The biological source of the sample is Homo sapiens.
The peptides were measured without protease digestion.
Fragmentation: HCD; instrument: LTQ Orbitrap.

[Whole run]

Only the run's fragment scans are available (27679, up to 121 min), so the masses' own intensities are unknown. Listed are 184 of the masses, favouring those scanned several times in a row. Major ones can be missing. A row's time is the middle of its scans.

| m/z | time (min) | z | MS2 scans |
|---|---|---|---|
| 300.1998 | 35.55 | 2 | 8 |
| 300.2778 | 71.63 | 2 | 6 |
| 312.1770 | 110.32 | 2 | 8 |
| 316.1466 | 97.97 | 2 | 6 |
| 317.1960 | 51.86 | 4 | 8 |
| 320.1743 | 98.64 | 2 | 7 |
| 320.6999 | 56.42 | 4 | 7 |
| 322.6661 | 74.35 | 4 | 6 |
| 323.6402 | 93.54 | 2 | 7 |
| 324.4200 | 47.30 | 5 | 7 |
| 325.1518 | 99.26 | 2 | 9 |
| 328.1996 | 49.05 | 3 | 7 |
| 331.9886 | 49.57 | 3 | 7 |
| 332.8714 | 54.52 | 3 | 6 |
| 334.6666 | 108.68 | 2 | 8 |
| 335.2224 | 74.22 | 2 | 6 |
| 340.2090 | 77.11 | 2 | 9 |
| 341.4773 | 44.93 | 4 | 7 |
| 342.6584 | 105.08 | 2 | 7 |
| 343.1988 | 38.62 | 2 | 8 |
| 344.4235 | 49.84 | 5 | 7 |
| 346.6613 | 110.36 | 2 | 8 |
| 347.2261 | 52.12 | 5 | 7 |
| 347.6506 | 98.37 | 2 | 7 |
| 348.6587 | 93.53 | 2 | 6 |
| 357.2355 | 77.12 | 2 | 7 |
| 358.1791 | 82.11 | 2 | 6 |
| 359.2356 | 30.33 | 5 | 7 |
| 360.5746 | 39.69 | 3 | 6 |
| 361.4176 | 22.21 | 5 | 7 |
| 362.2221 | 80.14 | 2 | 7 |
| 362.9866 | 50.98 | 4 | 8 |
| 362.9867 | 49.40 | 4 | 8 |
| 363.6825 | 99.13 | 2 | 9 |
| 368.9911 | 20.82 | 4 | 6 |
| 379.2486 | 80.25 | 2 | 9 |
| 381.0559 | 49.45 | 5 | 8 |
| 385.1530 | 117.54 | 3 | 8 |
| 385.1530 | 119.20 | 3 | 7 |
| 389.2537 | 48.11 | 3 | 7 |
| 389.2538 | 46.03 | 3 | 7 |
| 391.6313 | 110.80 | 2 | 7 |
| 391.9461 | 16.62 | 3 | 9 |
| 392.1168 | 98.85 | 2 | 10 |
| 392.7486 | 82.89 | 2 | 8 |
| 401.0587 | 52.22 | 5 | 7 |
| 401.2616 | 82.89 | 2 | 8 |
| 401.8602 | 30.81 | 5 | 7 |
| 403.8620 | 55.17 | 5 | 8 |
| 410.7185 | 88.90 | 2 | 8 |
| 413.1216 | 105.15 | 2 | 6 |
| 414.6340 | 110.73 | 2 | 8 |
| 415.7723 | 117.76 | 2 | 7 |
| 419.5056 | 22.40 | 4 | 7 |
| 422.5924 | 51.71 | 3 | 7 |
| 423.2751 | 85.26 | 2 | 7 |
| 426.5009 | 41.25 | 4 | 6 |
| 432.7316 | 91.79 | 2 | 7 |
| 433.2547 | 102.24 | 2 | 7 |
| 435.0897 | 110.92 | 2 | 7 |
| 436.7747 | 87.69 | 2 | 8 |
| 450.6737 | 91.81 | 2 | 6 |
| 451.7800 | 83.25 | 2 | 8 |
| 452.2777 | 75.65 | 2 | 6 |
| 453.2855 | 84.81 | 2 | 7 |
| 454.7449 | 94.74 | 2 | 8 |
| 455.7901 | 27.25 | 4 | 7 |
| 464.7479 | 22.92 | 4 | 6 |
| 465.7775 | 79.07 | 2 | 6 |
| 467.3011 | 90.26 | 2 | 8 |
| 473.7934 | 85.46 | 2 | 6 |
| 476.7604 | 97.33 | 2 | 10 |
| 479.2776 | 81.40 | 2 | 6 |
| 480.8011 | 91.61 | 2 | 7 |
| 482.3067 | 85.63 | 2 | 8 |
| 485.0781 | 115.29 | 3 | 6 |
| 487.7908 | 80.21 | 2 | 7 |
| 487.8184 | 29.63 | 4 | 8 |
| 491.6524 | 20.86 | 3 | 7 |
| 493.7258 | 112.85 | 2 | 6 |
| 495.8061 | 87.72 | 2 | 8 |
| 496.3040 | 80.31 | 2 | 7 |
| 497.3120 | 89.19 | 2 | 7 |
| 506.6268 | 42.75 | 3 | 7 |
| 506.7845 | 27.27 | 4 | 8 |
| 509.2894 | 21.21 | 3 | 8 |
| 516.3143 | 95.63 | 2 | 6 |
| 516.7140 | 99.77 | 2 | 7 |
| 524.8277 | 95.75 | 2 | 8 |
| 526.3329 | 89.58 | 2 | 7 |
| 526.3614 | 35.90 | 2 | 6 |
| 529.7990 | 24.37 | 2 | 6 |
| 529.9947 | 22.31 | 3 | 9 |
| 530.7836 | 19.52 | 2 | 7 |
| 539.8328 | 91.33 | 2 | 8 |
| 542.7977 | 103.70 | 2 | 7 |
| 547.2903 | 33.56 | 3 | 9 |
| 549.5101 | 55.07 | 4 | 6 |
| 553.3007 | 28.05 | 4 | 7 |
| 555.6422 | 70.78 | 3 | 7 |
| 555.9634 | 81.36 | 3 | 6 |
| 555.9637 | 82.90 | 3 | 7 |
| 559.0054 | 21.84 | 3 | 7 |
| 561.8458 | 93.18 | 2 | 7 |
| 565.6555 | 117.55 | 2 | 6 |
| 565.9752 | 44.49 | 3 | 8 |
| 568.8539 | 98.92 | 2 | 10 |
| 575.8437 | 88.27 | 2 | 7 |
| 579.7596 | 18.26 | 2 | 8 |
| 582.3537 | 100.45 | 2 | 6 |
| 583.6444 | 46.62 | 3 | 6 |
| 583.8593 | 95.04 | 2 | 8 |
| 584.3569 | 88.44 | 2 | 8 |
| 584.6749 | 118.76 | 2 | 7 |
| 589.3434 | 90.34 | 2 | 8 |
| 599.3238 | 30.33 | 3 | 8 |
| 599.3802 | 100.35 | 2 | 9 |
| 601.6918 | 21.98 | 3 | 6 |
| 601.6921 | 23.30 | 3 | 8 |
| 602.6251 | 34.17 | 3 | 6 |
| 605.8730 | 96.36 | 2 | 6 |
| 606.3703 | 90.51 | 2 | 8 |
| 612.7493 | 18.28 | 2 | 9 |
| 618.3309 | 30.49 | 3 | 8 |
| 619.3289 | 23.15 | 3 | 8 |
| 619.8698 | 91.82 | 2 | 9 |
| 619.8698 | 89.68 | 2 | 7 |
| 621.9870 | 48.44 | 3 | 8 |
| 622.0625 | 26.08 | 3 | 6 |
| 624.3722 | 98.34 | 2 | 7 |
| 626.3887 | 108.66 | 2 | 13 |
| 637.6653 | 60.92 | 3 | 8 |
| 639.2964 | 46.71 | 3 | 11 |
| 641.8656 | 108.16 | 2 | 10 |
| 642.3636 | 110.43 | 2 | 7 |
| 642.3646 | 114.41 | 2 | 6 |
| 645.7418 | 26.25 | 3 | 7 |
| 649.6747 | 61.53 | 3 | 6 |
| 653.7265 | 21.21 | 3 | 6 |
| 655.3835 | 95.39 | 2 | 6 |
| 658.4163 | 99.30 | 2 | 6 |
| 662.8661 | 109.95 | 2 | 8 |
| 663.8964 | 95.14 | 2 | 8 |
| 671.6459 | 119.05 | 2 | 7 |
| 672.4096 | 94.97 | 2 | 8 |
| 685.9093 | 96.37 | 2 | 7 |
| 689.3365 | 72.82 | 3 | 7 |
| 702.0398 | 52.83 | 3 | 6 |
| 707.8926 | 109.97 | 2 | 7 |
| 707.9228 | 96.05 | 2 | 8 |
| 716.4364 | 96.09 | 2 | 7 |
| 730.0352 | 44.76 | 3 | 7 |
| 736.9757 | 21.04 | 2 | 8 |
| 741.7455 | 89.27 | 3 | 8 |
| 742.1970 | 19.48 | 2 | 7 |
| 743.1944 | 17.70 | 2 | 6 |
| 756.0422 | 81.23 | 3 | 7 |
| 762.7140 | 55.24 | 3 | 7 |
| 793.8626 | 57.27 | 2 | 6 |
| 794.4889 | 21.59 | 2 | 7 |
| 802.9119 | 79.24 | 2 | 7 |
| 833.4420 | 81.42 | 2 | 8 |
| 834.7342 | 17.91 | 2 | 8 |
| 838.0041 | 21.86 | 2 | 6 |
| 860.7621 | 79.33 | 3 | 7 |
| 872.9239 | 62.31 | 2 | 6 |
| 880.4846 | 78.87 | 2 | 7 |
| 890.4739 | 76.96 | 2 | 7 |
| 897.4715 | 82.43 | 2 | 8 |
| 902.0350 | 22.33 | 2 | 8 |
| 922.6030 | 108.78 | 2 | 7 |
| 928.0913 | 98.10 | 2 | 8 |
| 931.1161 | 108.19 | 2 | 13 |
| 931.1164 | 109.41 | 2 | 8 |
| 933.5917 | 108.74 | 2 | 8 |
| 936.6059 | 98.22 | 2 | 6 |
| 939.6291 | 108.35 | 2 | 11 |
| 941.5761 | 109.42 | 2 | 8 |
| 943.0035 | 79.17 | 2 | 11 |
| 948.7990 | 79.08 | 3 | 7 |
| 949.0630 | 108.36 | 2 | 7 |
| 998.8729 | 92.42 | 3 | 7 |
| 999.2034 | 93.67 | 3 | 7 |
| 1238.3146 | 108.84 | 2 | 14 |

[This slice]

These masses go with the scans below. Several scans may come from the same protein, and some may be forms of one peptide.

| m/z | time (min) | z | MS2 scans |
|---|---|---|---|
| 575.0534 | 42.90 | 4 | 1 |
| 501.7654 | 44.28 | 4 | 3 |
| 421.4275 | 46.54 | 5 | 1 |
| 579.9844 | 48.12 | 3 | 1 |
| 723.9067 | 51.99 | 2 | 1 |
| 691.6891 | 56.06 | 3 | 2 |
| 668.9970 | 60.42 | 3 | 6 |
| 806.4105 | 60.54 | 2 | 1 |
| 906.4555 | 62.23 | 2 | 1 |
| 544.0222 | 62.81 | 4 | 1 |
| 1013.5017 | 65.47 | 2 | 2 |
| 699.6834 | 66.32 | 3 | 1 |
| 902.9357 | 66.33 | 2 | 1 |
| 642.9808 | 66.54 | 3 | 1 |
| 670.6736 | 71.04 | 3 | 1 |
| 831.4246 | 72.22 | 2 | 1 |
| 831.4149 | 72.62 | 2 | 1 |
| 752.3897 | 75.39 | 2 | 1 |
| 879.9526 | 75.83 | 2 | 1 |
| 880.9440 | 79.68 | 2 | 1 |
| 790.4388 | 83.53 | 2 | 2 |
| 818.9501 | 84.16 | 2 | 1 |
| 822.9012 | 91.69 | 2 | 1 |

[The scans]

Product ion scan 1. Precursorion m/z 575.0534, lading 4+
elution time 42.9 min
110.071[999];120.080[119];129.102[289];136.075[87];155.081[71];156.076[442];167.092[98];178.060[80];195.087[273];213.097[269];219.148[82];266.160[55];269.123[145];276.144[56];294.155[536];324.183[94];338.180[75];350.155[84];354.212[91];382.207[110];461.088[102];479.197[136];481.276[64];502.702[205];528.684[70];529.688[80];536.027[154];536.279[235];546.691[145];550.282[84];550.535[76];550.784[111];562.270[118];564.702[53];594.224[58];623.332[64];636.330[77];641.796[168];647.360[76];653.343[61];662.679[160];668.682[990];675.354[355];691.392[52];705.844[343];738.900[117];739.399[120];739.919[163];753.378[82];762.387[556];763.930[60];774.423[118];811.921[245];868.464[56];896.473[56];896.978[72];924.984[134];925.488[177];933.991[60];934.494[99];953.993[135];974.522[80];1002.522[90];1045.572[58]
Candidate sequences:
- VGHPGNLVIKQRFSGIDEHGH: very high
Source protein: Nidogen-1 (NID1, P14543)
Fragment assignments: 110.071 [immonium H]; 120.080 [immonium F]; 129.102 [a2]; 155.081 [internal PG]; 156.076 [y1]; 195.087 [y2-H2O]; 213.097 [y2]; 266.160 [a3]; 269.123 [internal PGN]; 276.144 [b3-H2O]; 294.155 [b3]; 338.180 [b7^2]; 350.155 [y3]; 382.207 [internal PGNL]; 479.197 [y4]; 481.276 [internal PGNLV]; 536.027 [y19^4]; 536.279 [y19^4 isotope]; 550.282 [y20^4]; 550.535 [y20^4 isotope]; 550.784 [y20^4 2nd isotope]; 562.270 [b6]; 594.224 [y5]; 636.330 [y17^3]; 641.796 [y11^2]; 647.360 [a7]; 668.682 [y18^3]; 675.354 [b7]; 705.844 [y12^2]; 753.378 [y13-H2O^2]; 762.387 [y13^2]; 774.423 [b8]; 811.921 [y14^2]; 868.464 [y15^2]; 925.488 [y16^2]; 953.993 [y17^2]; 974.522 [b18^2]; 1002.522 [y18^2]

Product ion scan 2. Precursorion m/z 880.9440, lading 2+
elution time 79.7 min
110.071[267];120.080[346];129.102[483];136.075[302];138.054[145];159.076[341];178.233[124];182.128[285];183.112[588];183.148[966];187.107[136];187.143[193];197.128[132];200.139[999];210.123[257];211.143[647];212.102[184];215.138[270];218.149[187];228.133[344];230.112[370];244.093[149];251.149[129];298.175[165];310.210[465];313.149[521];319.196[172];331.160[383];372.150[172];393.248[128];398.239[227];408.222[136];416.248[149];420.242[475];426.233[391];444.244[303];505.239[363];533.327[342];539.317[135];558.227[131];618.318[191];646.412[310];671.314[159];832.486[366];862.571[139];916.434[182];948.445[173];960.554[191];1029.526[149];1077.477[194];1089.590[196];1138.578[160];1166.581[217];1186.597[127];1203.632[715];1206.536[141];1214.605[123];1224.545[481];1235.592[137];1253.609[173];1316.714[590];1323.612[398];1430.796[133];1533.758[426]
Candidate sequences:
- QVPIVFENTDLHSYV: very high
Source protein: Nidogen-1 (NID1, P14543)
Fragment assignments: 110.071 [immonium H]; 120.080 [immonium F]; 136.075 [immonium Y]; 200.139 [a2]; 210.123 [b2-H2O]; 228.133 [b2]; 310.210 [internal VPI]; 505.239 [y4]; 618.318 [y5]; 948.445 [y8]; 1077.477 [y9]; 1206.536 [y10-H2O]; 1224.545 [y10]; 1323.612 [y11]; 1533.758 [y13]
Likely also present: TGATLINEQWLLTTAK (2+, m/z 880.48): 159.076 [b2]; 218.149 [y2]; 230.112 [b3]; 319.196 [y3]; 331.160 [b4]; 420.242 [y4]; 444.244 [b5]; 533.327 [y5]; 646.412 [y6]; 832.486 [y7]; 1089.590 [y9]; 1203.632 [y10]; 1316.714 [y11]

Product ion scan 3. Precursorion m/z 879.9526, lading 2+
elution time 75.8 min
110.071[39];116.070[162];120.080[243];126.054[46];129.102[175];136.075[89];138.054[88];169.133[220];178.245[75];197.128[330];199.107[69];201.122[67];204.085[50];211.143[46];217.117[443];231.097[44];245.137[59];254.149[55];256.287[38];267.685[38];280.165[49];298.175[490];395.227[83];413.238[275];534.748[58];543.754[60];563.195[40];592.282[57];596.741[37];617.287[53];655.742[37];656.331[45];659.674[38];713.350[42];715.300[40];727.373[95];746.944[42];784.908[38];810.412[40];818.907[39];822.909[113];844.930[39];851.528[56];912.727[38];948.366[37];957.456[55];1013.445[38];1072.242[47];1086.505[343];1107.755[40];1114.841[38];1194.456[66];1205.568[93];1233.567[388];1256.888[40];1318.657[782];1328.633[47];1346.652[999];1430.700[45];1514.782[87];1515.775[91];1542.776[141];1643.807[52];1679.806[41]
Candidate sequences:
- GERAELATEEFLPVTP: very high
Source protein: 26S proteasome non-ATPase regulatory subunit 2 (PSMD2, Q13200)
Fragment assignments: 116.070 [y1]; 120.080 [immonium F]; 169.133 [internal PV-CO]; 197.128 [internal PV]; 199.107 [y2-H2O]; 201.122 [internal VT]; 211.143 [internal LP]; 217.117 [y2]; 231.097 [internal TE]; 298.175 [y3-H2O]; 395.227 [y4-H2O]; 413.238 [y4]; 534.748 [b10-H2O^2]; 543.754 [b10^2]; 617.287 [b11^2]; 656.331 [b6]; 713.350 [b13-H2O^2]; 727.373 [b7]; 810.412 [b8-H2O]; 957.456 [b9]; 1086.505 [b10]; 1205.568 [a11]; 1233.567 [b11]; 1318.657 [a12]; 1328.633 [b12-H2O]; 1346.652 [b12]; 1514.782 [a14]; 1515.775 [a14 isotope]; 1542.776 [b14]; 1643.807 [b15]

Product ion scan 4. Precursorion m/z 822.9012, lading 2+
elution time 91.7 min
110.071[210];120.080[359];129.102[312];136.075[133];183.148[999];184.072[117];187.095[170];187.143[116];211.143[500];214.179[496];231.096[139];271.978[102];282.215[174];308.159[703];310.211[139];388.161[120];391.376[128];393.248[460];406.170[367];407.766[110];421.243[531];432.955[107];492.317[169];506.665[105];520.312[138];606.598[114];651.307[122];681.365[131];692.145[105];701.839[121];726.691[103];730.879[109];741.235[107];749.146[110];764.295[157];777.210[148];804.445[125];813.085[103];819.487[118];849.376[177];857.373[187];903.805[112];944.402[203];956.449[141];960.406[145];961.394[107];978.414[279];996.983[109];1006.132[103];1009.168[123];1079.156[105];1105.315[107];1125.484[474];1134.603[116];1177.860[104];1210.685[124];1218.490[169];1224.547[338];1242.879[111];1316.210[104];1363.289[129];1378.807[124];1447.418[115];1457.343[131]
Candidate sequences:
- [Gln->pyro-Glu]-QVPIVFENTDLHSY: high
Source protein: Nidogen-1 (NID1, P14543)
Fragment assignments: 110.071 [immonium H]; 120.080 [immonium F]; 136.075 [immonium Y]; 308.159 [b3]; 310.211 [internal VPI]; 388.161 [y3-H2O]; 393.248 [a4]; 406.170 [y3]; 421.243 [b4]; 492.317 [a5]; 520.312 [b5]; 849.376 [y7]; 960.406 [y8-H2O]; 961.394 [y8-NH3]; 978.414 [y8]; 1125.484 [y9]; 1224.547 [y10]

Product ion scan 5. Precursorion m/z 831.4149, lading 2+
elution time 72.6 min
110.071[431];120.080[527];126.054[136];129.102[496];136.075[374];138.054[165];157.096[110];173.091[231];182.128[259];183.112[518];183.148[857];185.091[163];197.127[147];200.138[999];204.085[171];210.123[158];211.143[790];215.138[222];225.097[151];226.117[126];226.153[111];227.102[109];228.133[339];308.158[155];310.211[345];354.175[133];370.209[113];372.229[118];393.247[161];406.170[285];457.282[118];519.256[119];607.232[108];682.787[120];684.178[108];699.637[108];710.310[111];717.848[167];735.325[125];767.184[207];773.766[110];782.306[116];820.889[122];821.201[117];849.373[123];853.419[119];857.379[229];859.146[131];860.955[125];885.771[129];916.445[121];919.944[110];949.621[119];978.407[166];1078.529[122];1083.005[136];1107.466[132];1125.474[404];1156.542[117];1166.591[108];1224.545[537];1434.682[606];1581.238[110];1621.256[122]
Relative to scan 4, this peptide measures about 17.03 Da heavier. Recurring here: scan 4's y3, y7, y8, y9 and y10.
Candidate sequences:
- QVPIVFENTDLHSY: very high
Source protein: Nidogen-1 (NID1, P14543)
Fragment assignments: 110.071 [immonium H]; 120.080 [immonium F]; 136.075 [immonium Y]; 200.138 [a2]; 210.123 [b2-H2O]; 228.133 [b2]; 308.158 [b3-NH3]; 310.211 [internal VPI]; 406.170 [y3]; 457.282 [internal PIVF]; 519.256 [y4]; 717.848 [y12^2]; 735.325 [y6]; 849.373 [y7]; 978.407 [y8]; 1107.466 [y9-H2O]; 1125.474 [y9]; 1224.545 [y10]; 1434.682 [y12]

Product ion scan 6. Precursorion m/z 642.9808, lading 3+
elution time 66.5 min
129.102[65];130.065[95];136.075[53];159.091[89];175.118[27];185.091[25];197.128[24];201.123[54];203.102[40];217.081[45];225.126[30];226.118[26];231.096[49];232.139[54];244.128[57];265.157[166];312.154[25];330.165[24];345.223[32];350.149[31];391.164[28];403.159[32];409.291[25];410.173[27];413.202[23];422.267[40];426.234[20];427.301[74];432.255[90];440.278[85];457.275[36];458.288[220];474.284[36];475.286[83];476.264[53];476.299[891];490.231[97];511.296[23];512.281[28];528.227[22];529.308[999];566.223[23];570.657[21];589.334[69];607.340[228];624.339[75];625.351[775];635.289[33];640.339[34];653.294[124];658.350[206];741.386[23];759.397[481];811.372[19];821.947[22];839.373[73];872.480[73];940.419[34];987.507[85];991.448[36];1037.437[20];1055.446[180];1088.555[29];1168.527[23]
Candidate sequences:
- DKM[Oxidation]VYWTDITEPSIGR: very high
Source protein: Nidogen-1 (NID1, P14543)
Fragment assignments: 136.075 [immonium Y]; 159.091 [immonium W]; 175.118 [y1]; 185.091 [internal PS]; 201.123 [internal SI]; 203.102 [internal TE-CO]; 217.081 [internal TD]; 226.118 [b2-H2O]; 231.096 [internal TE]; 232.139 [y2]; 244.128 [b2]; 265.157 [y5^2]; 312.154 [internal TDI-H2O]; 330.165 [internal TDI]; 345.223 [y3]; 350.149 [internal YW]; 391.164 [b3]; 403.159 [internal WTD]; 410.173 [internal M[Oxidation]VY]; 426.234 [b4-CH4SO]; 432.255 [y4]; 490.231 [b4]; 511.296 [y5-H2O]; 512.281 [y5-NH3]; 528.227 [b8^2]; 529.308 [y5]; 566.223 [internal YWTD]; 635.289 [b10^2]; 640.339 [y6-H2O]; 653.294 [b5]; 658.350 [y6]; 741.386 [y7-H2O]; 759.397 [y7]; 811.372 [a6]; 839.373 [b6]; 872.480 [y8]; 940.419 [b7]; 987.507 [y9]; 991.448 [b8-CH4SO]; 1037.437 [b8-H2O]; 1055.446 [b8]; 1088.555 [y10]; 1168.527 [b9]

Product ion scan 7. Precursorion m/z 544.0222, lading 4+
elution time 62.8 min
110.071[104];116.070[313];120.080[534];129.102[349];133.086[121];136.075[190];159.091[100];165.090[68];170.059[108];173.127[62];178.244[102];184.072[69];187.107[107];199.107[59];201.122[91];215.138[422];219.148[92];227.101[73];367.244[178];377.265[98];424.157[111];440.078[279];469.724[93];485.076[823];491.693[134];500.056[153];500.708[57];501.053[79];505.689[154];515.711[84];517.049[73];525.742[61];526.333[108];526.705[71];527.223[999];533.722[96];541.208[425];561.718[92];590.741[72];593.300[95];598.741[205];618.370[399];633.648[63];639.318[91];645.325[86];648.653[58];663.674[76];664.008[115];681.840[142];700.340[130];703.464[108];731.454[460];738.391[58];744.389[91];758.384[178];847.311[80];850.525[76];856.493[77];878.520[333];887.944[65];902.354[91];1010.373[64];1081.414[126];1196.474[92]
Candidate sequences:
- RPIPPGLFVPECDAHGHYAP: high
Source protein: Nidogen-1 (NID1, P14543)
Fragment assignments: 110.071 [immonium H]; 116.070 [y1]; 120.080 [immonium F]; 136.075 [immonium Y]; 187.107 [y2]; 367.244 [b3]; 541.208 [y10-H2O^2]; 598.741 [y11^2]; 618.370 [b6]; 731.454 [b7]; 850.525 [a8]; 878.520 [b8]; 1081.414 [y10-H2O]; 1196.474 [y11]

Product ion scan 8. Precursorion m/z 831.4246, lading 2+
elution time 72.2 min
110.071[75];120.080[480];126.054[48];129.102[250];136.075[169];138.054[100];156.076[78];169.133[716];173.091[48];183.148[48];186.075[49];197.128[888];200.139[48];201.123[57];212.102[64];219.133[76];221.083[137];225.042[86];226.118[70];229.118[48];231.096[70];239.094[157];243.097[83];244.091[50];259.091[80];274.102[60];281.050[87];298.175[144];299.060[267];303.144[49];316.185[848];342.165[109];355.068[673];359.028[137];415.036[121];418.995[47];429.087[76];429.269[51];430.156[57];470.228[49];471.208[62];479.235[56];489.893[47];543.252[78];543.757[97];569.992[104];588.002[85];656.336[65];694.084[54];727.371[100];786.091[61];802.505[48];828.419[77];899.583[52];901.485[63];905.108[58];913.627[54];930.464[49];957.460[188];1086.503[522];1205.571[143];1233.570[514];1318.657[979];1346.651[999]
Against scan 3, this peptide measures about 97.06 Da lighter. Shared peaks include scan 3's b6, b7, b9, b10, b10^2, b11 and b12. Moved by the same mass: that scan's y4 to 316.185 (y3 here).
Candidate sequences:
- GERAELATEEFLPVT: very high
Source protein: 26S proteasome non-ATPase regulatory subunit 2 (PSMD2, Q13200)
Fragment assignments: 120.080 [immonium F]; 201.123 [y2-H2O]; 219.133 [y2]; 298.175 [y3-H2O]; 316.185 [y3]; 429.269 [y4]; 470.228 [b9-H2O^2]; 479.235 [b9^2]; 543.252 [b5]; 543.757 [b10^2]; 656.336 [b6]; 727.371 [b7]; 828.419 [b8]; 957.460 [b9]; 1086.503 [b10]; 1205.571 [a11]; 1233.570 [b11]; 1318.657 [a12]; 1346.651 [b12]

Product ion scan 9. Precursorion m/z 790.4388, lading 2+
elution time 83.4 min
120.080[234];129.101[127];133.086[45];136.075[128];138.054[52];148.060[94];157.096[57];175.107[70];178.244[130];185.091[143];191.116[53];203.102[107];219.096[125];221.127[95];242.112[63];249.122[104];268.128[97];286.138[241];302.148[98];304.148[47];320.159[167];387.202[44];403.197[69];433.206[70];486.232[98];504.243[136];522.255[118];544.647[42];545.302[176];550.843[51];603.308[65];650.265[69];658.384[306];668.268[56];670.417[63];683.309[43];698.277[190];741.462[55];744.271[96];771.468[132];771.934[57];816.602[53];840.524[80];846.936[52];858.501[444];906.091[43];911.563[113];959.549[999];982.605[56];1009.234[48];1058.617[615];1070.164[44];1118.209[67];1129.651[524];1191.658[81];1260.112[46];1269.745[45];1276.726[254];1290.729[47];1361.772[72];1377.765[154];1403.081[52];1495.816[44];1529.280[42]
Candidate sequences:
- TTTFAVTSILRVAAE: very high
Source protein: Immunoglobulin heavy constant alpha 1 (IGHA1, P01876)
Fragment assignments: 120.080 [immonium F]; 148.060 [y1]; 175.107 [a2]; 185.091 [b2-H2O]; 203.102 [b2]; 219.096 [y2]; 221.127 [internal TF-CO]; 249.122 [internal TF]; 286.138 [b3-H2O]; 302.148 [internal TFA-H2O]; 304.148 [b3]; 320.159 [internal TFA]; 433.206 [b4-H2O]; 504.243 [b5-H2O]; 522.255 [b5]; 545.302 [y5]; 603.308 [b6-H2O]; 658.384 [y6]; 771.468 [y7]; 858.501 [y8]; 959.549 [y9]; 1058.617 [y10]; 1129.651 [y11]; 1191.658 [b11]; 1276.726 [y12]; 1290.729 [b12]; 1361.772 [b13]; 1377.765 [y13]

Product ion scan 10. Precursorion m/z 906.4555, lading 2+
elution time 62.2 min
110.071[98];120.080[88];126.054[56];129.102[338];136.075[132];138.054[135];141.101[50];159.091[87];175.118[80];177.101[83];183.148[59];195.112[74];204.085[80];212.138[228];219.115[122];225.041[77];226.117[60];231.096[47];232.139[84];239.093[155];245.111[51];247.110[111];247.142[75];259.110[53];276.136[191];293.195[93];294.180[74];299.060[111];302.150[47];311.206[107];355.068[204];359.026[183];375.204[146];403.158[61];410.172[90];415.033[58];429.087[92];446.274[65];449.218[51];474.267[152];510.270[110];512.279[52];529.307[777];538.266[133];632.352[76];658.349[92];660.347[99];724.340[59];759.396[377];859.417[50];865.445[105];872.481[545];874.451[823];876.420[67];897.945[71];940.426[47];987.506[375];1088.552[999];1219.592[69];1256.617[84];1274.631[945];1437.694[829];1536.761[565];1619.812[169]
Relative to scan 6, this peptide measures about 115.02 Da lighter. Recurring here: scan 6's y1, y2, y5, y6, y7, y8, y9 and y10. Moved by the same mass: scan 6's b3 to 276.136 (b2 here), b4 to 375.204 (b3 here), b5 to 538.266 (b4 here), b6 to 724.340 (b5 here), b8 to 940.426 (b7 here).
Candidate sequences:
- KM[Oxidation]VYWTDITEPSIGR: very high
Source protein: Nidogen-1 (NID1, P14543)
Fragment assignments: 136.075 [immonium Y]; 159.091 [immonium W]; 175.118 [y1]; 212.138 [b2-CH4SO]; 219.115 [internal M[Oxidation]V-CO]; 231.096 [internal TE]; 232.139 [y2]; 247.110 [internal M[Oxidation]V]; 259.110 [b2-NH3]; 276.136 [b2]; 311.206 [b3-CH4SO]; 375.204 [b3]; 403.158 [internal WTD]; 410.172 [internal M[Oxidation]VY]; 449.218 [internal VYW]; 474.267 [b4-CH4SO]; 510.270 [a4]; 512.279 [y5-NH3]; 529.307 [y5]; 538.266 [b4]; 658.349 [y6]; 660.347 [b5-CH4SO]; 724.340 [b5]; 759.396 [y7]; 872.481 [y8]; 874.451 [precursor-CH4SO^2]; 876.420 [b7-CH4SO]; 940.426 [b7]; 987.506 [y9]; 1088.552 [y10]; 1219.592 [b10-CH4SO]; 1256.617 [y11-H2O]; 1274.631 [y11]; 1437.694 [y12]; 1536.761 [y13]

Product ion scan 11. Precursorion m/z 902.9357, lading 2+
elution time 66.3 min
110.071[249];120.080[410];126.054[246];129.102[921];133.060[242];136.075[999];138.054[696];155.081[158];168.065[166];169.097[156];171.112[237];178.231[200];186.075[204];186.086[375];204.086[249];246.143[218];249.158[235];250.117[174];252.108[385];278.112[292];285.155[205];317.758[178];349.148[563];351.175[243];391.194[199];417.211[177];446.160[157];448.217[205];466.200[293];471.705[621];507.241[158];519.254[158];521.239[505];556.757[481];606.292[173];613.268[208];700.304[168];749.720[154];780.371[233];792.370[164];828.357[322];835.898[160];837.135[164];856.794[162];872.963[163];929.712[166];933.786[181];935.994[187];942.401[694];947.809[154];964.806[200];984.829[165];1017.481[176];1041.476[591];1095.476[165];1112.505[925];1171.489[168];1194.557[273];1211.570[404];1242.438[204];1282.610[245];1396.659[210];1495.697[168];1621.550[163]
Candidate sequences:
- NHVDFSQNVAVANYIN: very high
Source protein: Neuroserpin (SERPINI1, Q99574)
Fragment assignments: 110.071 [immonium H]; 120.080 [immonium F]; 133.060 [y1]; 136.075 [immonium Y]; 171.112 [internal VA]; 186.086 [internal AN]; 246.143 [y2]; 250.117 [internal NY-CO]; 252.108 [b2]; 278.112 [internal NY]; 285.155 [internal NVA]; 349.148 [internal ANY]; 351.175 [b3]; 391.194 [y3-H2O]; 448.217 [internal VANY]; 466.200 [b4]; 471.705 [b8^2]; 521.239 [b9^2]; 556.757 [b10^2]; 606.292 [b11^2]; 613.268 [b5]; 700.304 [b6]; 780.371 [b14^2]; 828.357 [b7]; 942.401 [b8]; 1041.476 [b9]; 1095.476 [b10-NH3]; 1112.505 [b10]; 1194.557 [b11-NH3]; 1211.570 [b11]; 1282.610 [b12]; 1396.659 [b13]

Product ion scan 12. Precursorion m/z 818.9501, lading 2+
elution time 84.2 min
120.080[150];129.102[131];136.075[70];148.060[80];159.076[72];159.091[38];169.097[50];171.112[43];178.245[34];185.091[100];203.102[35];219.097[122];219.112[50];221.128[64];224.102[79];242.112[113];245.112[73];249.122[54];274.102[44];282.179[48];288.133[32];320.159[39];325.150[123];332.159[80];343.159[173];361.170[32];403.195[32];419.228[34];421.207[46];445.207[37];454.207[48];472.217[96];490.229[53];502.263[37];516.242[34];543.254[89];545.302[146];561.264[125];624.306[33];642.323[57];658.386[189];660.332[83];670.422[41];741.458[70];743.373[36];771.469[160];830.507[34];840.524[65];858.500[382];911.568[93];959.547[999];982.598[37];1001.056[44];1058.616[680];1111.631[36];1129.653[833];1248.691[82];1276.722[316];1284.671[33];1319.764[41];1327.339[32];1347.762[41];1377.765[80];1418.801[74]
Compared with scan 9, this peptide measures about 57.02 Da heavier. Recurring here: scan 9's y6, y7, y8, y9, y10, y11, y12 and y13. Shifted by that mass: that scan's b3 to 361.170 (b4 here), b11 to 1248.691 (b12 here), b12 to 1347.762 (b13 here), b13 to 1418.801 (b14 here).
Candidate sequences:
- GTTTFAVTSILRVAAE: very high
Source protein: Immunoglobulin heavy constant alpha 1 (IGHA1, P01876)
Fragment assignments: 120.080 [immonium F]; 148.060 [y1]; 159.076 [b2]; 171.112 [internal AV]; 185.091 [internal TT-H2O]; 203.102 [internal TT]; 219.097 [y2]; 219.112 [internal FA]; 221.128 [internal TF-CO]; 242.112 [b3-H2O]; 249.122 [internal TF]; 320.159 [internal TFA]; 343.159 [b4-H2O]; 361.170 [b4]; 419.228 [internal TFAV]; 421.207 [internal TTFA]; 490.229 [b5-H2O]; 545.302 [y5]; 561.264 [b6-H2O]; 658.386 [y6]; 660.332 [b7-H2O]; 771.469 [y7]; 858.500 [y8]; 959.547 [y9]; 1058.616 [y10]; 1129.653 [y11]; 1248.691 [b12]; 1276.722 [y12]; 1319.764 [a13]; 1347.762 [b13]; 1377.765 [y13]; 1418.801 [b14]

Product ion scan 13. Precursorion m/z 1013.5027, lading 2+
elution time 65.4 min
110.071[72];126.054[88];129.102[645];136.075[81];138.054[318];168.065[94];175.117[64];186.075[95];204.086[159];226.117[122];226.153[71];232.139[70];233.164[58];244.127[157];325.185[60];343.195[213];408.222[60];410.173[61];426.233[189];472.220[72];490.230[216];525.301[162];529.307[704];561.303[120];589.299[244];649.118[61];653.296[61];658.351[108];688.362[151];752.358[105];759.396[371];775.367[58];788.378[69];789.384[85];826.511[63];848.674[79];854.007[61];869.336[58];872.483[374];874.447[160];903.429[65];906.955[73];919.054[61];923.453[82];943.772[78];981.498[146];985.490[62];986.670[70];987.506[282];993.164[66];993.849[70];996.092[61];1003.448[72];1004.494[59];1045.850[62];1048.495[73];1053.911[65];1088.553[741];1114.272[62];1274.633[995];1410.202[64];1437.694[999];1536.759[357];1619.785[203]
Against scan 6, this peptide measures about 99.07 Da heavier. Recurring here: that scan's y1, y2, y5, y6, y7, y8, y9 and y10. Moved by the same mass: scan 6's b2 to 343.195 (b3 here), b3 to 490.230 (b4 here), b4 to 589.299 (b5 here), b5 to 752.358 (b6 here).
Candidate sequences:
- VDKM[Oxidation]VYWTDITEPSIGR: very high
Source protein: Nidogen-1 (NID1, P14543)
Fragment assignments: 136.075 [immonium Y]; 175.117 [y1]; 232.139 [y2]; 244.127 [internal DK]; 325.185 [b3-H2O]; 343.195 [b3]; 410.173 [internal M[Oxidation]VY]; 426.233 [b4-CH4SO]; 472.220 [b4-H2O]; 490.230 [b4]; 525.301 [b5-CH4SO]; 529.307 [y5]; 561.303 [a5]; 589.299 [b5]; 658.351 [y6]; 688.362 [b6-CH4SO]; 752.358 [b6]; 759.396 [y7]; 872.483 [y8]; 874.447 [b7-CH4SO]; 981.498 [precursor-CH4SO^2]; 987.506 [y9]; 1004.494 [precursor-H2O^2]; 1088.553 [y10]; 1274.633 [y11]; 1437.694 [y12]; 1536.759 [y13]

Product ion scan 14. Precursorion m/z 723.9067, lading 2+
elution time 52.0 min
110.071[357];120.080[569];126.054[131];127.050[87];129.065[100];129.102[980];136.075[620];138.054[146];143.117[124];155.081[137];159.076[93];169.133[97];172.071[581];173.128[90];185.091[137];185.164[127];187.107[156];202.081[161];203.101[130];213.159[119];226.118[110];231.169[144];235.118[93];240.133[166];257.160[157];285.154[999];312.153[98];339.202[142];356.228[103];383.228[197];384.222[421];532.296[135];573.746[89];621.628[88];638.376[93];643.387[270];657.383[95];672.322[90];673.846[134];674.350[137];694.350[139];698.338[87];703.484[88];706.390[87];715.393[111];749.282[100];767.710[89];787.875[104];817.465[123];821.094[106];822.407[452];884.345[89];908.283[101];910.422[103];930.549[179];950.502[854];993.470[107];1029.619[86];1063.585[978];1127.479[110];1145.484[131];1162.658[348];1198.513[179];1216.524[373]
Candidate sequences:
- GNLVIKQRFSGID: very high
Source protein: Nidogen-1 (NID1, P14543)
Fragment assignments: 120.080 [immonium F]; 172.071 [b2]; 185.164 [internal LV-CO]; 213.159 [internal LV]; 257.160 [a3]; 285.154 [b3]; 356.228 [a4]; 384.222 [b4]; 532.296 [y9^2]; 638.376 [y11^2]; 657.383 [b12^2]; 694.350 [y6]; 715.393 [precursor-NH3^2]; 822.407 [y7]; 950.502 [y8]; 1063.585 [y9]; 1162.658 [y10]

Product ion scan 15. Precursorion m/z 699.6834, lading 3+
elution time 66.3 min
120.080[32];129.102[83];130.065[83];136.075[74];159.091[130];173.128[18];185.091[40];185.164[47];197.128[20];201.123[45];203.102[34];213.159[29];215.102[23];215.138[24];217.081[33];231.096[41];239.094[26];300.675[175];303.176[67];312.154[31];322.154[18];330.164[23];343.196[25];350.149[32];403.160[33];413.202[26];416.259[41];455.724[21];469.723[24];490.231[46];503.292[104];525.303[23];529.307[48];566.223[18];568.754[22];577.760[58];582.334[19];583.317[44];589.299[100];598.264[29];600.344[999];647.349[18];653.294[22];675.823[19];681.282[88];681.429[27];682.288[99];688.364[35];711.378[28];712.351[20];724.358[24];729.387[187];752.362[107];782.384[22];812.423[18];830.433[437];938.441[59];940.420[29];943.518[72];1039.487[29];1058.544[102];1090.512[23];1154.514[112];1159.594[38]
Compared with scan 13, this peptide measures about 71.04 Da heavier. Shared peaks include scan 13's b3, b4, b5 and b6. Shifted by that mass: that scan's y2 to 303.176 (y3 here), y5 to 600.344 (y6 here), y6 to 729.387 (y7 here), y7 to 830.433 (y8 here), y8 to 943.518 (y9 here).
Candidate sequences:
- VDKM[Oxidation]VYWTDITEPSIGRA: very high
Source protein: Nidogen-1 (NID1, P14543)
Fragment assignments: 136.075 [immonium Y]; 159.091 [immonium W]; 173.128 [internal SI-CO]; 185.091 [internal PS]; 197.128 [internal IT-H2O]; 201.123 [internal SI]; 203.102 [internal TE-CO]; 215.102 [b2]; 215.138 [internal IT]; 217.081 [internal TD]; 231.096 [internal TE]; 300.675 [y6^2]; 303.176 [y3]; 312.154 [internal TDI-H2O]; 322.154 [internal YW-CO]; 330.164 [internal TDI]; 343.196 [b3]; 350.149 [internal YW]; 403.160 [internal WTD]; 416.259 [y4]; 469.723 [b7^2]; 490.231 [b4]; 503.292 [y5]; 525.303 [b5-CH4SO]; 566.223 [internal YWTD]; 568.754 [b9-H2O^2]; 577.760 [b9^2]; 582.334 [y6-H2O]; 583.317 [y6-NH3]; 589.299 [b5]; 600.344 [y6]; 675.823 [b11-H2O^2]; 688.364 [b6-CH4SO]; 711.378 [y7-H2O]; 729.387 [y7]; 752.362 [b6]; 812.423 [y8-H2O]; 830.433 [y8]; 938.441 [b7]; 943.518 [y9]; 1039.487 [b8]; 1058.544 [y10]; 1090.512 [b9-CH4SO]; 1154.514 [b9]; 1159.594 [y11]

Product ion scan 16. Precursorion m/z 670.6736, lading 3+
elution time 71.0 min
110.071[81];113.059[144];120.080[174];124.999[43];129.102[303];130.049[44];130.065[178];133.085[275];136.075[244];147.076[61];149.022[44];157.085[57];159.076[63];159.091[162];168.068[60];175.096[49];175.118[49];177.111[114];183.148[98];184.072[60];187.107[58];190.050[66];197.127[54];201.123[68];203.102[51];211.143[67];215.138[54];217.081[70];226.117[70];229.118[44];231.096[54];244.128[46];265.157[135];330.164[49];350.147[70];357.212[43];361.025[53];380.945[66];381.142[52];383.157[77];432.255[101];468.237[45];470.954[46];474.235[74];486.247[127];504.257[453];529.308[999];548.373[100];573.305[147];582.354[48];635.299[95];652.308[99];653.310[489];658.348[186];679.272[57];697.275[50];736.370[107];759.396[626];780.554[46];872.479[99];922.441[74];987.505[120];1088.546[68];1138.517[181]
Against scan 13, this peptide measures about 15.99 Da lighter. The peaks in common include that scan's y1, y5, y6, y7, y8, y9 and y10. Moved by the same mass: that scan's b4 to 474.235, b5 to 573.305, b6 to 736.370.
Candidate sequences:
- VDKMVYWTDITEPSIGR: very high
Source protein: Nidogen-1 (NID1, P14543)
Fragment assignments: 136.075 [immonium Y]; 159.091 [immonium W]; 175.118 [y1]; 187.107 [a2]; 197.127 [internal IT-H2O]; 201.123 [internal SI]; 203.102 [internal TE-CO]; 215.138 [internal IT]; 217.081 [internal TD]; 229.118 [internal DI]; 231.096 [internal TE]; 244.128 [internal DK]; 265.157 [y5^2]; 330.164 [internal TDI]; 350.147 [internal YW]; 432.255 [y4]; 474.235 [b4]; 529.308 [y5]; 573.305 [b5]; 658.348 [y6]; 736.370 [b6]; 759.396 [y7]; 872.479 [y8]; 922.441 [b7]; 987.505 [y9]; 1088.546 [y10]; 1138.517 [b9]

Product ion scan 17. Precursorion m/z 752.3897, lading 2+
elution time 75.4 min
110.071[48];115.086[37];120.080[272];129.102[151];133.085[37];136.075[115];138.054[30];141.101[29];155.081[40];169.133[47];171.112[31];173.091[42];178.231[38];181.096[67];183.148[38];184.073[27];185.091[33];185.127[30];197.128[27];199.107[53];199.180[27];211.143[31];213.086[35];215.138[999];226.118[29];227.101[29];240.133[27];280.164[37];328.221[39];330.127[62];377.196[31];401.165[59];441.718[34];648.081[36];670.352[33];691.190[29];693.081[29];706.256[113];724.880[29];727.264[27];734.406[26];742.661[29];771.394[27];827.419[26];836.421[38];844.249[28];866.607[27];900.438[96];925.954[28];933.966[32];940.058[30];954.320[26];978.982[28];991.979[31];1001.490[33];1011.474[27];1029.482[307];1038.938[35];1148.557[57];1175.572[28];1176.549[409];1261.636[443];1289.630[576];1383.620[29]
Candidate sequences:
- ERAELATEEFLPV: very high
Source protein: 26S proteasome non-ATPase regulatory subunit 2 (PSMD2, Q13200)
Fragment assignments: 120.080 [immonium F]; 155.081 [internal AT-H2O]; 173.091 [internal AT]; 183.148 [internal LP-CO]; 185.127 [internal LA]; 197.128 [y2-H2O]; 211.143 [internal LP]; 215.138 [y2]; 328.221 [y3]; 377.196 [b7-H2O^2]; 441.718 [b8-H2O^2]; 670.352 [b6]; 771.394 [b7]; 900.438 [b8]; 1001.490 [a9]; 1011.474 [b9-H2O]; 1029.482 [b9]; 1148.557 [a10]; 1176.549 [b10]; 1261.636 [a11]; 1289.630 [b11]

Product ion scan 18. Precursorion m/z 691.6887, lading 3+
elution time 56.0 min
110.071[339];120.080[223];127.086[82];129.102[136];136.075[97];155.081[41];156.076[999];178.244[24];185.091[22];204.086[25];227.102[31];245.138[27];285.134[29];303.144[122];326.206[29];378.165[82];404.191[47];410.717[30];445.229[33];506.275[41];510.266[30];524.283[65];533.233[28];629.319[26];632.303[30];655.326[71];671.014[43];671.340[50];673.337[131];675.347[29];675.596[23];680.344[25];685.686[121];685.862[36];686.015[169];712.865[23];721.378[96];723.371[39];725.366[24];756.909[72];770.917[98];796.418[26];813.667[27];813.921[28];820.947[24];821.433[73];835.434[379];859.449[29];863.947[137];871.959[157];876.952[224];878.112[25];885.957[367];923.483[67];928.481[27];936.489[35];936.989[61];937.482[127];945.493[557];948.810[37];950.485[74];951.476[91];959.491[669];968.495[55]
Candidate sequences:
- GPPTERTRSFQLAVETFH: very high
Source protein: Nidogen-1 (NID1, P14543)
Fragment assignments: 110.071 [immonium H]; 120.080 [immonium F]; 127.086 [a2]; 155.081 [b2]; 156.076 [y1]; 285.134 [y2-H2O]; 303.144 [y2]; 378.165 [internal ETF]; 404.191 [y3]; 533.233 [y4]; 629.319 [b11^2]; 632.303 [y5]; 685.686 [precursor-H2O^3]; 685.862 [b12^2]; 686.015 [precursor-NH3^3]; 712.865 [b13-NH3^2]; 721.378 [b13^2]; 770.917 [b14^2]; 796.418 [y13^2]; 835.434 [b15^2]; 876.952 [b16-H2O^2]; 885.957 [b16^2]; 950.485 [b17-H2O^2]; 951.476 [y16-NH3^2]; 959.491 [b17^2]

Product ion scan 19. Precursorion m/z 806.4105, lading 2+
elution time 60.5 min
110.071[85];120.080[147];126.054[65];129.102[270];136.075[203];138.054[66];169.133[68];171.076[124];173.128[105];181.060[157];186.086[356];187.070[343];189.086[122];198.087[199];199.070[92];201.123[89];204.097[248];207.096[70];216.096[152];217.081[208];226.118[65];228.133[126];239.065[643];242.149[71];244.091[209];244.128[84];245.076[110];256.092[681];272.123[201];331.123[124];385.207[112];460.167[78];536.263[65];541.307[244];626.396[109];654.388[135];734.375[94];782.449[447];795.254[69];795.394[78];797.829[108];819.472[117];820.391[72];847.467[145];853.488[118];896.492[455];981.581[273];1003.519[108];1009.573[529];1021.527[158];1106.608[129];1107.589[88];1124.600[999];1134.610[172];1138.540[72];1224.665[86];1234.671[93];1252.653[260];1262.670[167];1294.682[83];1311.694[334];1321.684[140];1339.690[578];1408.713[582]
Candidate sequences:
- NASSAGRLQGLAGGAPGQ: very low
Source protein: Pyrin (MEFV, O15553), if the peptide is right
Fragment assignments: 186.086 [b2]; 187.070 [y2-NH3]; 198.087 [internal SAG-H2O]; 204.097 [y2]; 216.096 [internal SAG]; 226.118 [internal GAP]; 242.149 [internal GLA]; 256.092 [b3-NH3]; 1107.589 [y12-NH3]; 1124.600 [y12]; 1252.653 [y14]; 1311.694 [b15]; 1321.684 [y15-H2O]; 1339.690 [y15]; 1408.713 [b16]

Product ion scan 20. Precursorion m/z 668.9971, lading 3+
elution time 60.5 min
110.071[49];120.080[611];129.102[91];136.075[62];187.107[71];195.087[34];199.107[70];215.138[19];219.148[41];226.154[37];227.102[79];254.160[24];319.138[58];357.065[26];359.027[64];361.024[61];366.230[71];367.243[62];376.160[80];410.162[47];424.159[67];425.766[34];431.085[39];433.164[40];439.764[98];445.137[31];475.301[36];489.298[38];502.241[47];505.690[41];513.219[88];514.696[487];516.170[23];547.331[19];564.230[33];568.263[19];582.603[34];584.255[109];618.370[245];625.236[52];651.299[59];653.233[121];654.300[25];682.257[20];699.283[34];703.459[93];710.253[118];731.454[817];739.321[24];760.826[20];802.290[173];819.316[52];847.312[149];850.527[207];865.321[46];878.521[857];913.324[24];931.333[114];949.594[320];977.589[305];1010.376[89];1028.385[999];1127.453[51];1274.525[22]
Compared with scan 7, this peptide measures about 168.09 Da lighter. Shared peaks include scan 7's b3, b6, b7 and b8. Moved by the same mass, divided by the ion's charge: scan 7's y11 to 1028.385 (y9 here), y11^2 to 514.696 (y9^2 here).
Candidate sequences:
- RPIPPGLFVPECDAHGHY: very high
Source protein: Nidogen-1 (NID1, P14543)
Fragment assignments: 110.071 [immonium H]; 120.080 [immonium F]; 136.075 [immonium Y]; 195.087 [internal HG]; 199.107 [internal PE-CO]; 227.102 [internal PE]; 254.160 [b2]; 319.138 [y2]; 366.230 [b7^2]; 367.243 [b3]; 376.160 [y3]; 439.764 [b8^2]; 445.137 [internal PECD]; 489.298 [b9^2]; 505.690 [y9-H2O^2]; 513.219 [y4]; 514.696 [y9^2]; 516.170 [internal PECDA]; 564.230 [y10^2]; 584.255 [y5]; 618.370 [b6]; 653.233 [internal PECDAH]; 699.283 [y6]; 703.459 [a7]; 731.454 [b7]; 802.290 [y7]; 850.527 [a8]; 878.521 [b8]; 913.324 [y8-H2O]; 931.333 [y8]; 949.594 [a9]; 977.589 [b9]; 1010.376 [y9-H2O]; 1028.385 [y9]; 1127.453 [y10]; 1274.525 [y11]

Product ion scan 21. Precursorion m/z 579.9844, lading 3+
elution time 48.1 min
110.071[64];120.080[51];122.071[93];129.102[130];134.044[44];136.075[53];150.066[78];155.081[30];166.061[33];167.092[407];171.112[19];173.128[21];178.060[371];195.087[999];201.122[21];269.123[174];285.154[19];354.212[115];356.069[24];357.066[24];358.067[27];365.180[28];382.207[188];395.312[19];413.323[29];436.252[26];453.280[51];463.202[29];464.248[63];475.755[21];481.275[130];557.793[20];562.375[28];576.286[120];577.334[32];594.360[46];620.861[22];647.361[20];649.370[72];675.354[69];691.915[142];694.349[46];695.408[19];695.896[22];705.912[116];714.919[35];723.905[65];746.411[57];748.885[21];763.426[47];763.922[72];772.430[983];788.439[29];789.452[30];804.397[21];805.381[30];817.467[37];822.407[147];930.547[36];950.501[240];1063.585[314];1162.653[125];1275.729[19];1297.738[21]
Relative to scan 14, this peptide measures about 291.13 Da heavier. Shared peaks include scan 14's y6, y7, y8, y9 and y10. Moved by the same mass: scan 14's b2 to 463.202 (b5 here), b3 to 576.286 (b6 here), b4 to 675.354 (b7 here).
Candidate sequences:
- GHPGNLVIKQRFSGID: very high
Source protein: Nidogen-1 (NID1, P14543)
Fragment assignments: 110.071 [immonium H]; 120.080 [immonium F]; 134.044 [y1]; 155.081 [internal PG]; 167.092 [a2]; 171.112 [internal GI]; 195.087 [b2]; 269.123 [internal PGN]; 285.154 [internal GNL]; 382.207 [internal PGNL]; 463.202 [b5]; 475.755 [y8^2]; 481.275 [internal PGNLV]; 576.286 [b6]; 594.360 [internal PGNLVI]; 647.361 [a7]; 675.354 [b7]; 694.349 [y6]; 723.905 [y13^2]; 746.411 [b14^2]; 763.426 [y14-H2O^2]; 763.922 [y14-NH3^2]; 772.430 [y14^2]; 788.439 [b8]; 804.397 [y7-H2O]; 805.381 [y7-NH3]; 822.407 [y7]; 950.501 [y8]; 1063.585 [y9]; 1162.653 [y10]; 1275.729 [y11]

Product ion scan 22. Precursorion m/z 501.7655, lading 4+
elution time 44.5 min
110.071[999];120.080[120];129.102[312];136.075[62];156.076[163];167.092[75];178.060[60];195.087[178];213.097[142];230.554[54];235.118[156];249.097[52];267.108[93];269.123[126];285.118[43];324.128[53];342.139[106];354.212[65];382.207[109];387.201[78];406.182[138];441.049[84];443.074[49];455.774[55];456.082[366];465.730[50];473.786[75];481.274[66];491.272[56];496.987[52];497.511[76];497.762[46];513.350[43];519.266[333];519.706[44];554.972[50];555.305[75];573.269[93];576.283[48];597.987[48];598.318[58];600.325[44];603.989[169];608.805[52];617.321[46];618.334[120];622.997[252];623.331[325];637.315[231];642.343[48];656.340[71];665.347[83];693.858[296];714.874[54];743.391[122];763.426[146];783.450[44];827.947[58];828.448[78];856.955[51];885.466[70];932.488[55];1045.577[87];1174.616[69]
Candidate sequences:
- HPGNLVIKQRFSGIDEHG: very high
Source protein: Nidogen-1 (NID1, P14543)
Fragment assignments: 110.071 [immonium H]; 120.080 [immonium F]; 195.087 [y2-H2O]; 213.097 [y2]; 235.118 [b2]; 249.097 [internal EH-H2O]; 267.108 [internal EH]; 269.123 [internal PGN]; 324.128 [y3-H2O]; 342.139 [y3]; 382.207 [internal PGNL]; 406.182 [b4]; 481.274 [internal PGNLV]; 491.272 [a5]; 497.511 [precursor-NH3^4]; 497.762 [precursor-NH3^4 isotope]; 519.266 [b5]; 554.972 [b15^3]; 555.305 [b15^3 isotope]; 573.269 [y10^2]; 597.987 [b16^3]; 598.318 [b16^3 isotope]; 600.325 [b6-H2O]; 618.334 [b6]; 622.997 [y17^3]; 623.331 [y17^3 isotope]; 637.315 [y11^2]; 693.858 [y12^2]; 743.391 [y13^2]; 856.955 [y15^2]; 885.466 [y16^2]

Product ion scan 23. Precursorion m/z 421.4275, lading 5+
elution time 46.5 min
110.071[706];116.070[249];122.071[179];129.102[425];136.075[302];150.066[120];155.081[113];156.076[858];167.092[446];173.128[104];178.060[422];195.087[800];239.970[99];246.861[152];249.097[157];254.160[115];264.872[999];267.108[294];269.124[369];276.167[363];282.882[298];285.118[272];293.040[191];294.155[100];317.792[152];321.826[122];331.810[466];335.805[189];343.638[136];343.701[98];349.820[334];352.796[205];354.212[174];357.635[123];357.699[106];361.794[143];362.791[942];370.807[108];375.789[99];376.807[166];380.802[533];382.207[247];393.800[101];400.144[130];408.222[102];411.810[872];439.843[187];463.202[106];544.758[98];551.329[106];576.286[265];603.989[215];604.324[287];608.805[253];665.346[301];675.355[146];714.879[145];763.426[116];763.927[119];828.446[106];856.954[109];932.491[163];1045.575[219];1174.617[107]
Compared with scan 1, the neutral mass is about 194.08 Da lighter. Recurring here: that scan's b3, b7 and y1. Moved by the same mass, divided by the ion's charge: that scan's y4 to 285.118 (y2 here), y5 to 400.144 (y3 here), y11^2 to 544.758 (y9^2 here), y12^2 to 608.805 (y10^2 here), y13^2 to 665.346 (y11^2 here).
Candidate sequences:
- VGHPGNLVIKQRFSGIDEH: very high
Source protein: Nidogen-1 (NID1, P14543)
Fragment assignments: 110.071 [immonium H]; 129.102 [a2]; 156.076 [y1]; 267.108 [y2-H2O]; 269.124 [internal PGN]; 285.118 [y2]; 294.155 [b3]; 382.207 [internal PGNL]; 400.144 [y3]; 544.758 [y9^2]; 603.989 [y16^3]; 604.324 [y16^3 isotope]; 608.805 [y10^2]; 665.346 [y11^2]; 675.355 [b7]; 714.879 [y12^2]; 828.446 [y14^2]; 856.954 [y15^2]

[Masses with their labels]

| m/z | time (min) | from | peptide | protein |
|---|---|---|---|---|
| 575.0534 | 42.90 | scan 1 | VGHPGNLVIKQRFSGIDEHGH | NID1 |
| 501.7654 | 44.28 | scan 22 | HPGNLVIKQRFSGIDEHG | NID1 |
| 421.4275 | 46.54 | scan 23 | VGHPGNLVIKQRFSGIDEH | NID1 |
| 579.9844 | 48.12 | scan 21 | GHPGNLVIKQRFSGID | NID1 |
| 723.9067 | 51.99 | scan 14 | GNLVIKQRFSGID | NID1 |
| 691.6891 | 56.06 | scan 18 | GPPTERTRSFQLAVETFH | NID1 |
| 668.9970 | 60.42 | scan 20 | RPIPPGLFVPECDAHGHY | NID1 |
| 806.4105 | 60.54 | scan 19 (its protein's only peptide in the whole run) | NASSAGRLQGLAGGAPGQ (only a guess) | MEFV, if the peptide is right (rests on one peptide) |
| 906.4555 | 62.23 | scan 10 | KM[Oxidation]VYWTDITEPSIGR | NID1 |
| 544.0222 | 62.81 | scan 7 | RPIPPGLFVPECDAHGHYAP | NID1 |
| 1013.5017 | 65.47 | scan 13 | VDKM[Oxidation]VYWTDITEPSIGR | NID1 |
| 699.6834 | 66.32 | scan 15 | VDKM[Oxidation]VYWTDITEPSIGRA | NID1 |
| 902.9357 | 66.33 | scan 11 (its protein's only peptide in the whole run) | NHVDFSQNVAVANYIN | SERPINI1 (rests on one peptide) |
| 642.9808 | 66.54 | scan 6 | DKM[Oxidation]VYWTDITEPSIGR | NID1 |
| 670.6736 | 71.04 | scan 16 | VDKMVYWTDITEPSIGR | NID1 |
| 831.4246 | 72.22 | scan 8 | GERAELATEEFLPVT | PSMD2 |
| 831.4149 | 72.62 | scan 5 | QVPIVFENTDLHSY | NID1 |
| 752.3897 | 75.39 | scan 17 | ERAELATEEFLPV | PSMD2 |
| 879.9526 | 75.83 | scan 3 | GERAELATEEFLPVTP | PSMD2 |
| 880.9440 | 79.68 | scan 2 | QVPIVFENTDLHSYV | NID1 |
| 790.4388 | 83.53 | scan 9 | TTTFAVTSILRVAAE | IGHA1 |
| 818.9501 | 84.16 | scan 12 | GTTTFAVTSILRVAAE | IGHA1 |
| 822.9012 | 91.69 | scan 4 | [Gln->pyro-Glu]-QVPIVFENTDLHSY | NID1 |

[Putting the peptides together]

- Scans 1, 2, 4, 5, 6, 7, 10, 13, 14, 15, 16, 18, 20, 21, 22 and 23: 14 peptides of Nidogen-1 (NID1, P14543). These scans cover residues 344-361, 448-462, 525-545, 867-886 and 988-1005 of its 1247 residues.
- Scans 3, 8 and 17: 3 peptides of 26S proteasome non-ATPase regulatory subunit 2 (PSMD2, Q13200). These scans cover residues 877-892 of its 908 residues.
- Scans 9 and 12: 2 peptides of Immunoglobulin heavy constant alpha 1 (IGHA1, P01876). These scans cover residues 288-303 of its 398 residues.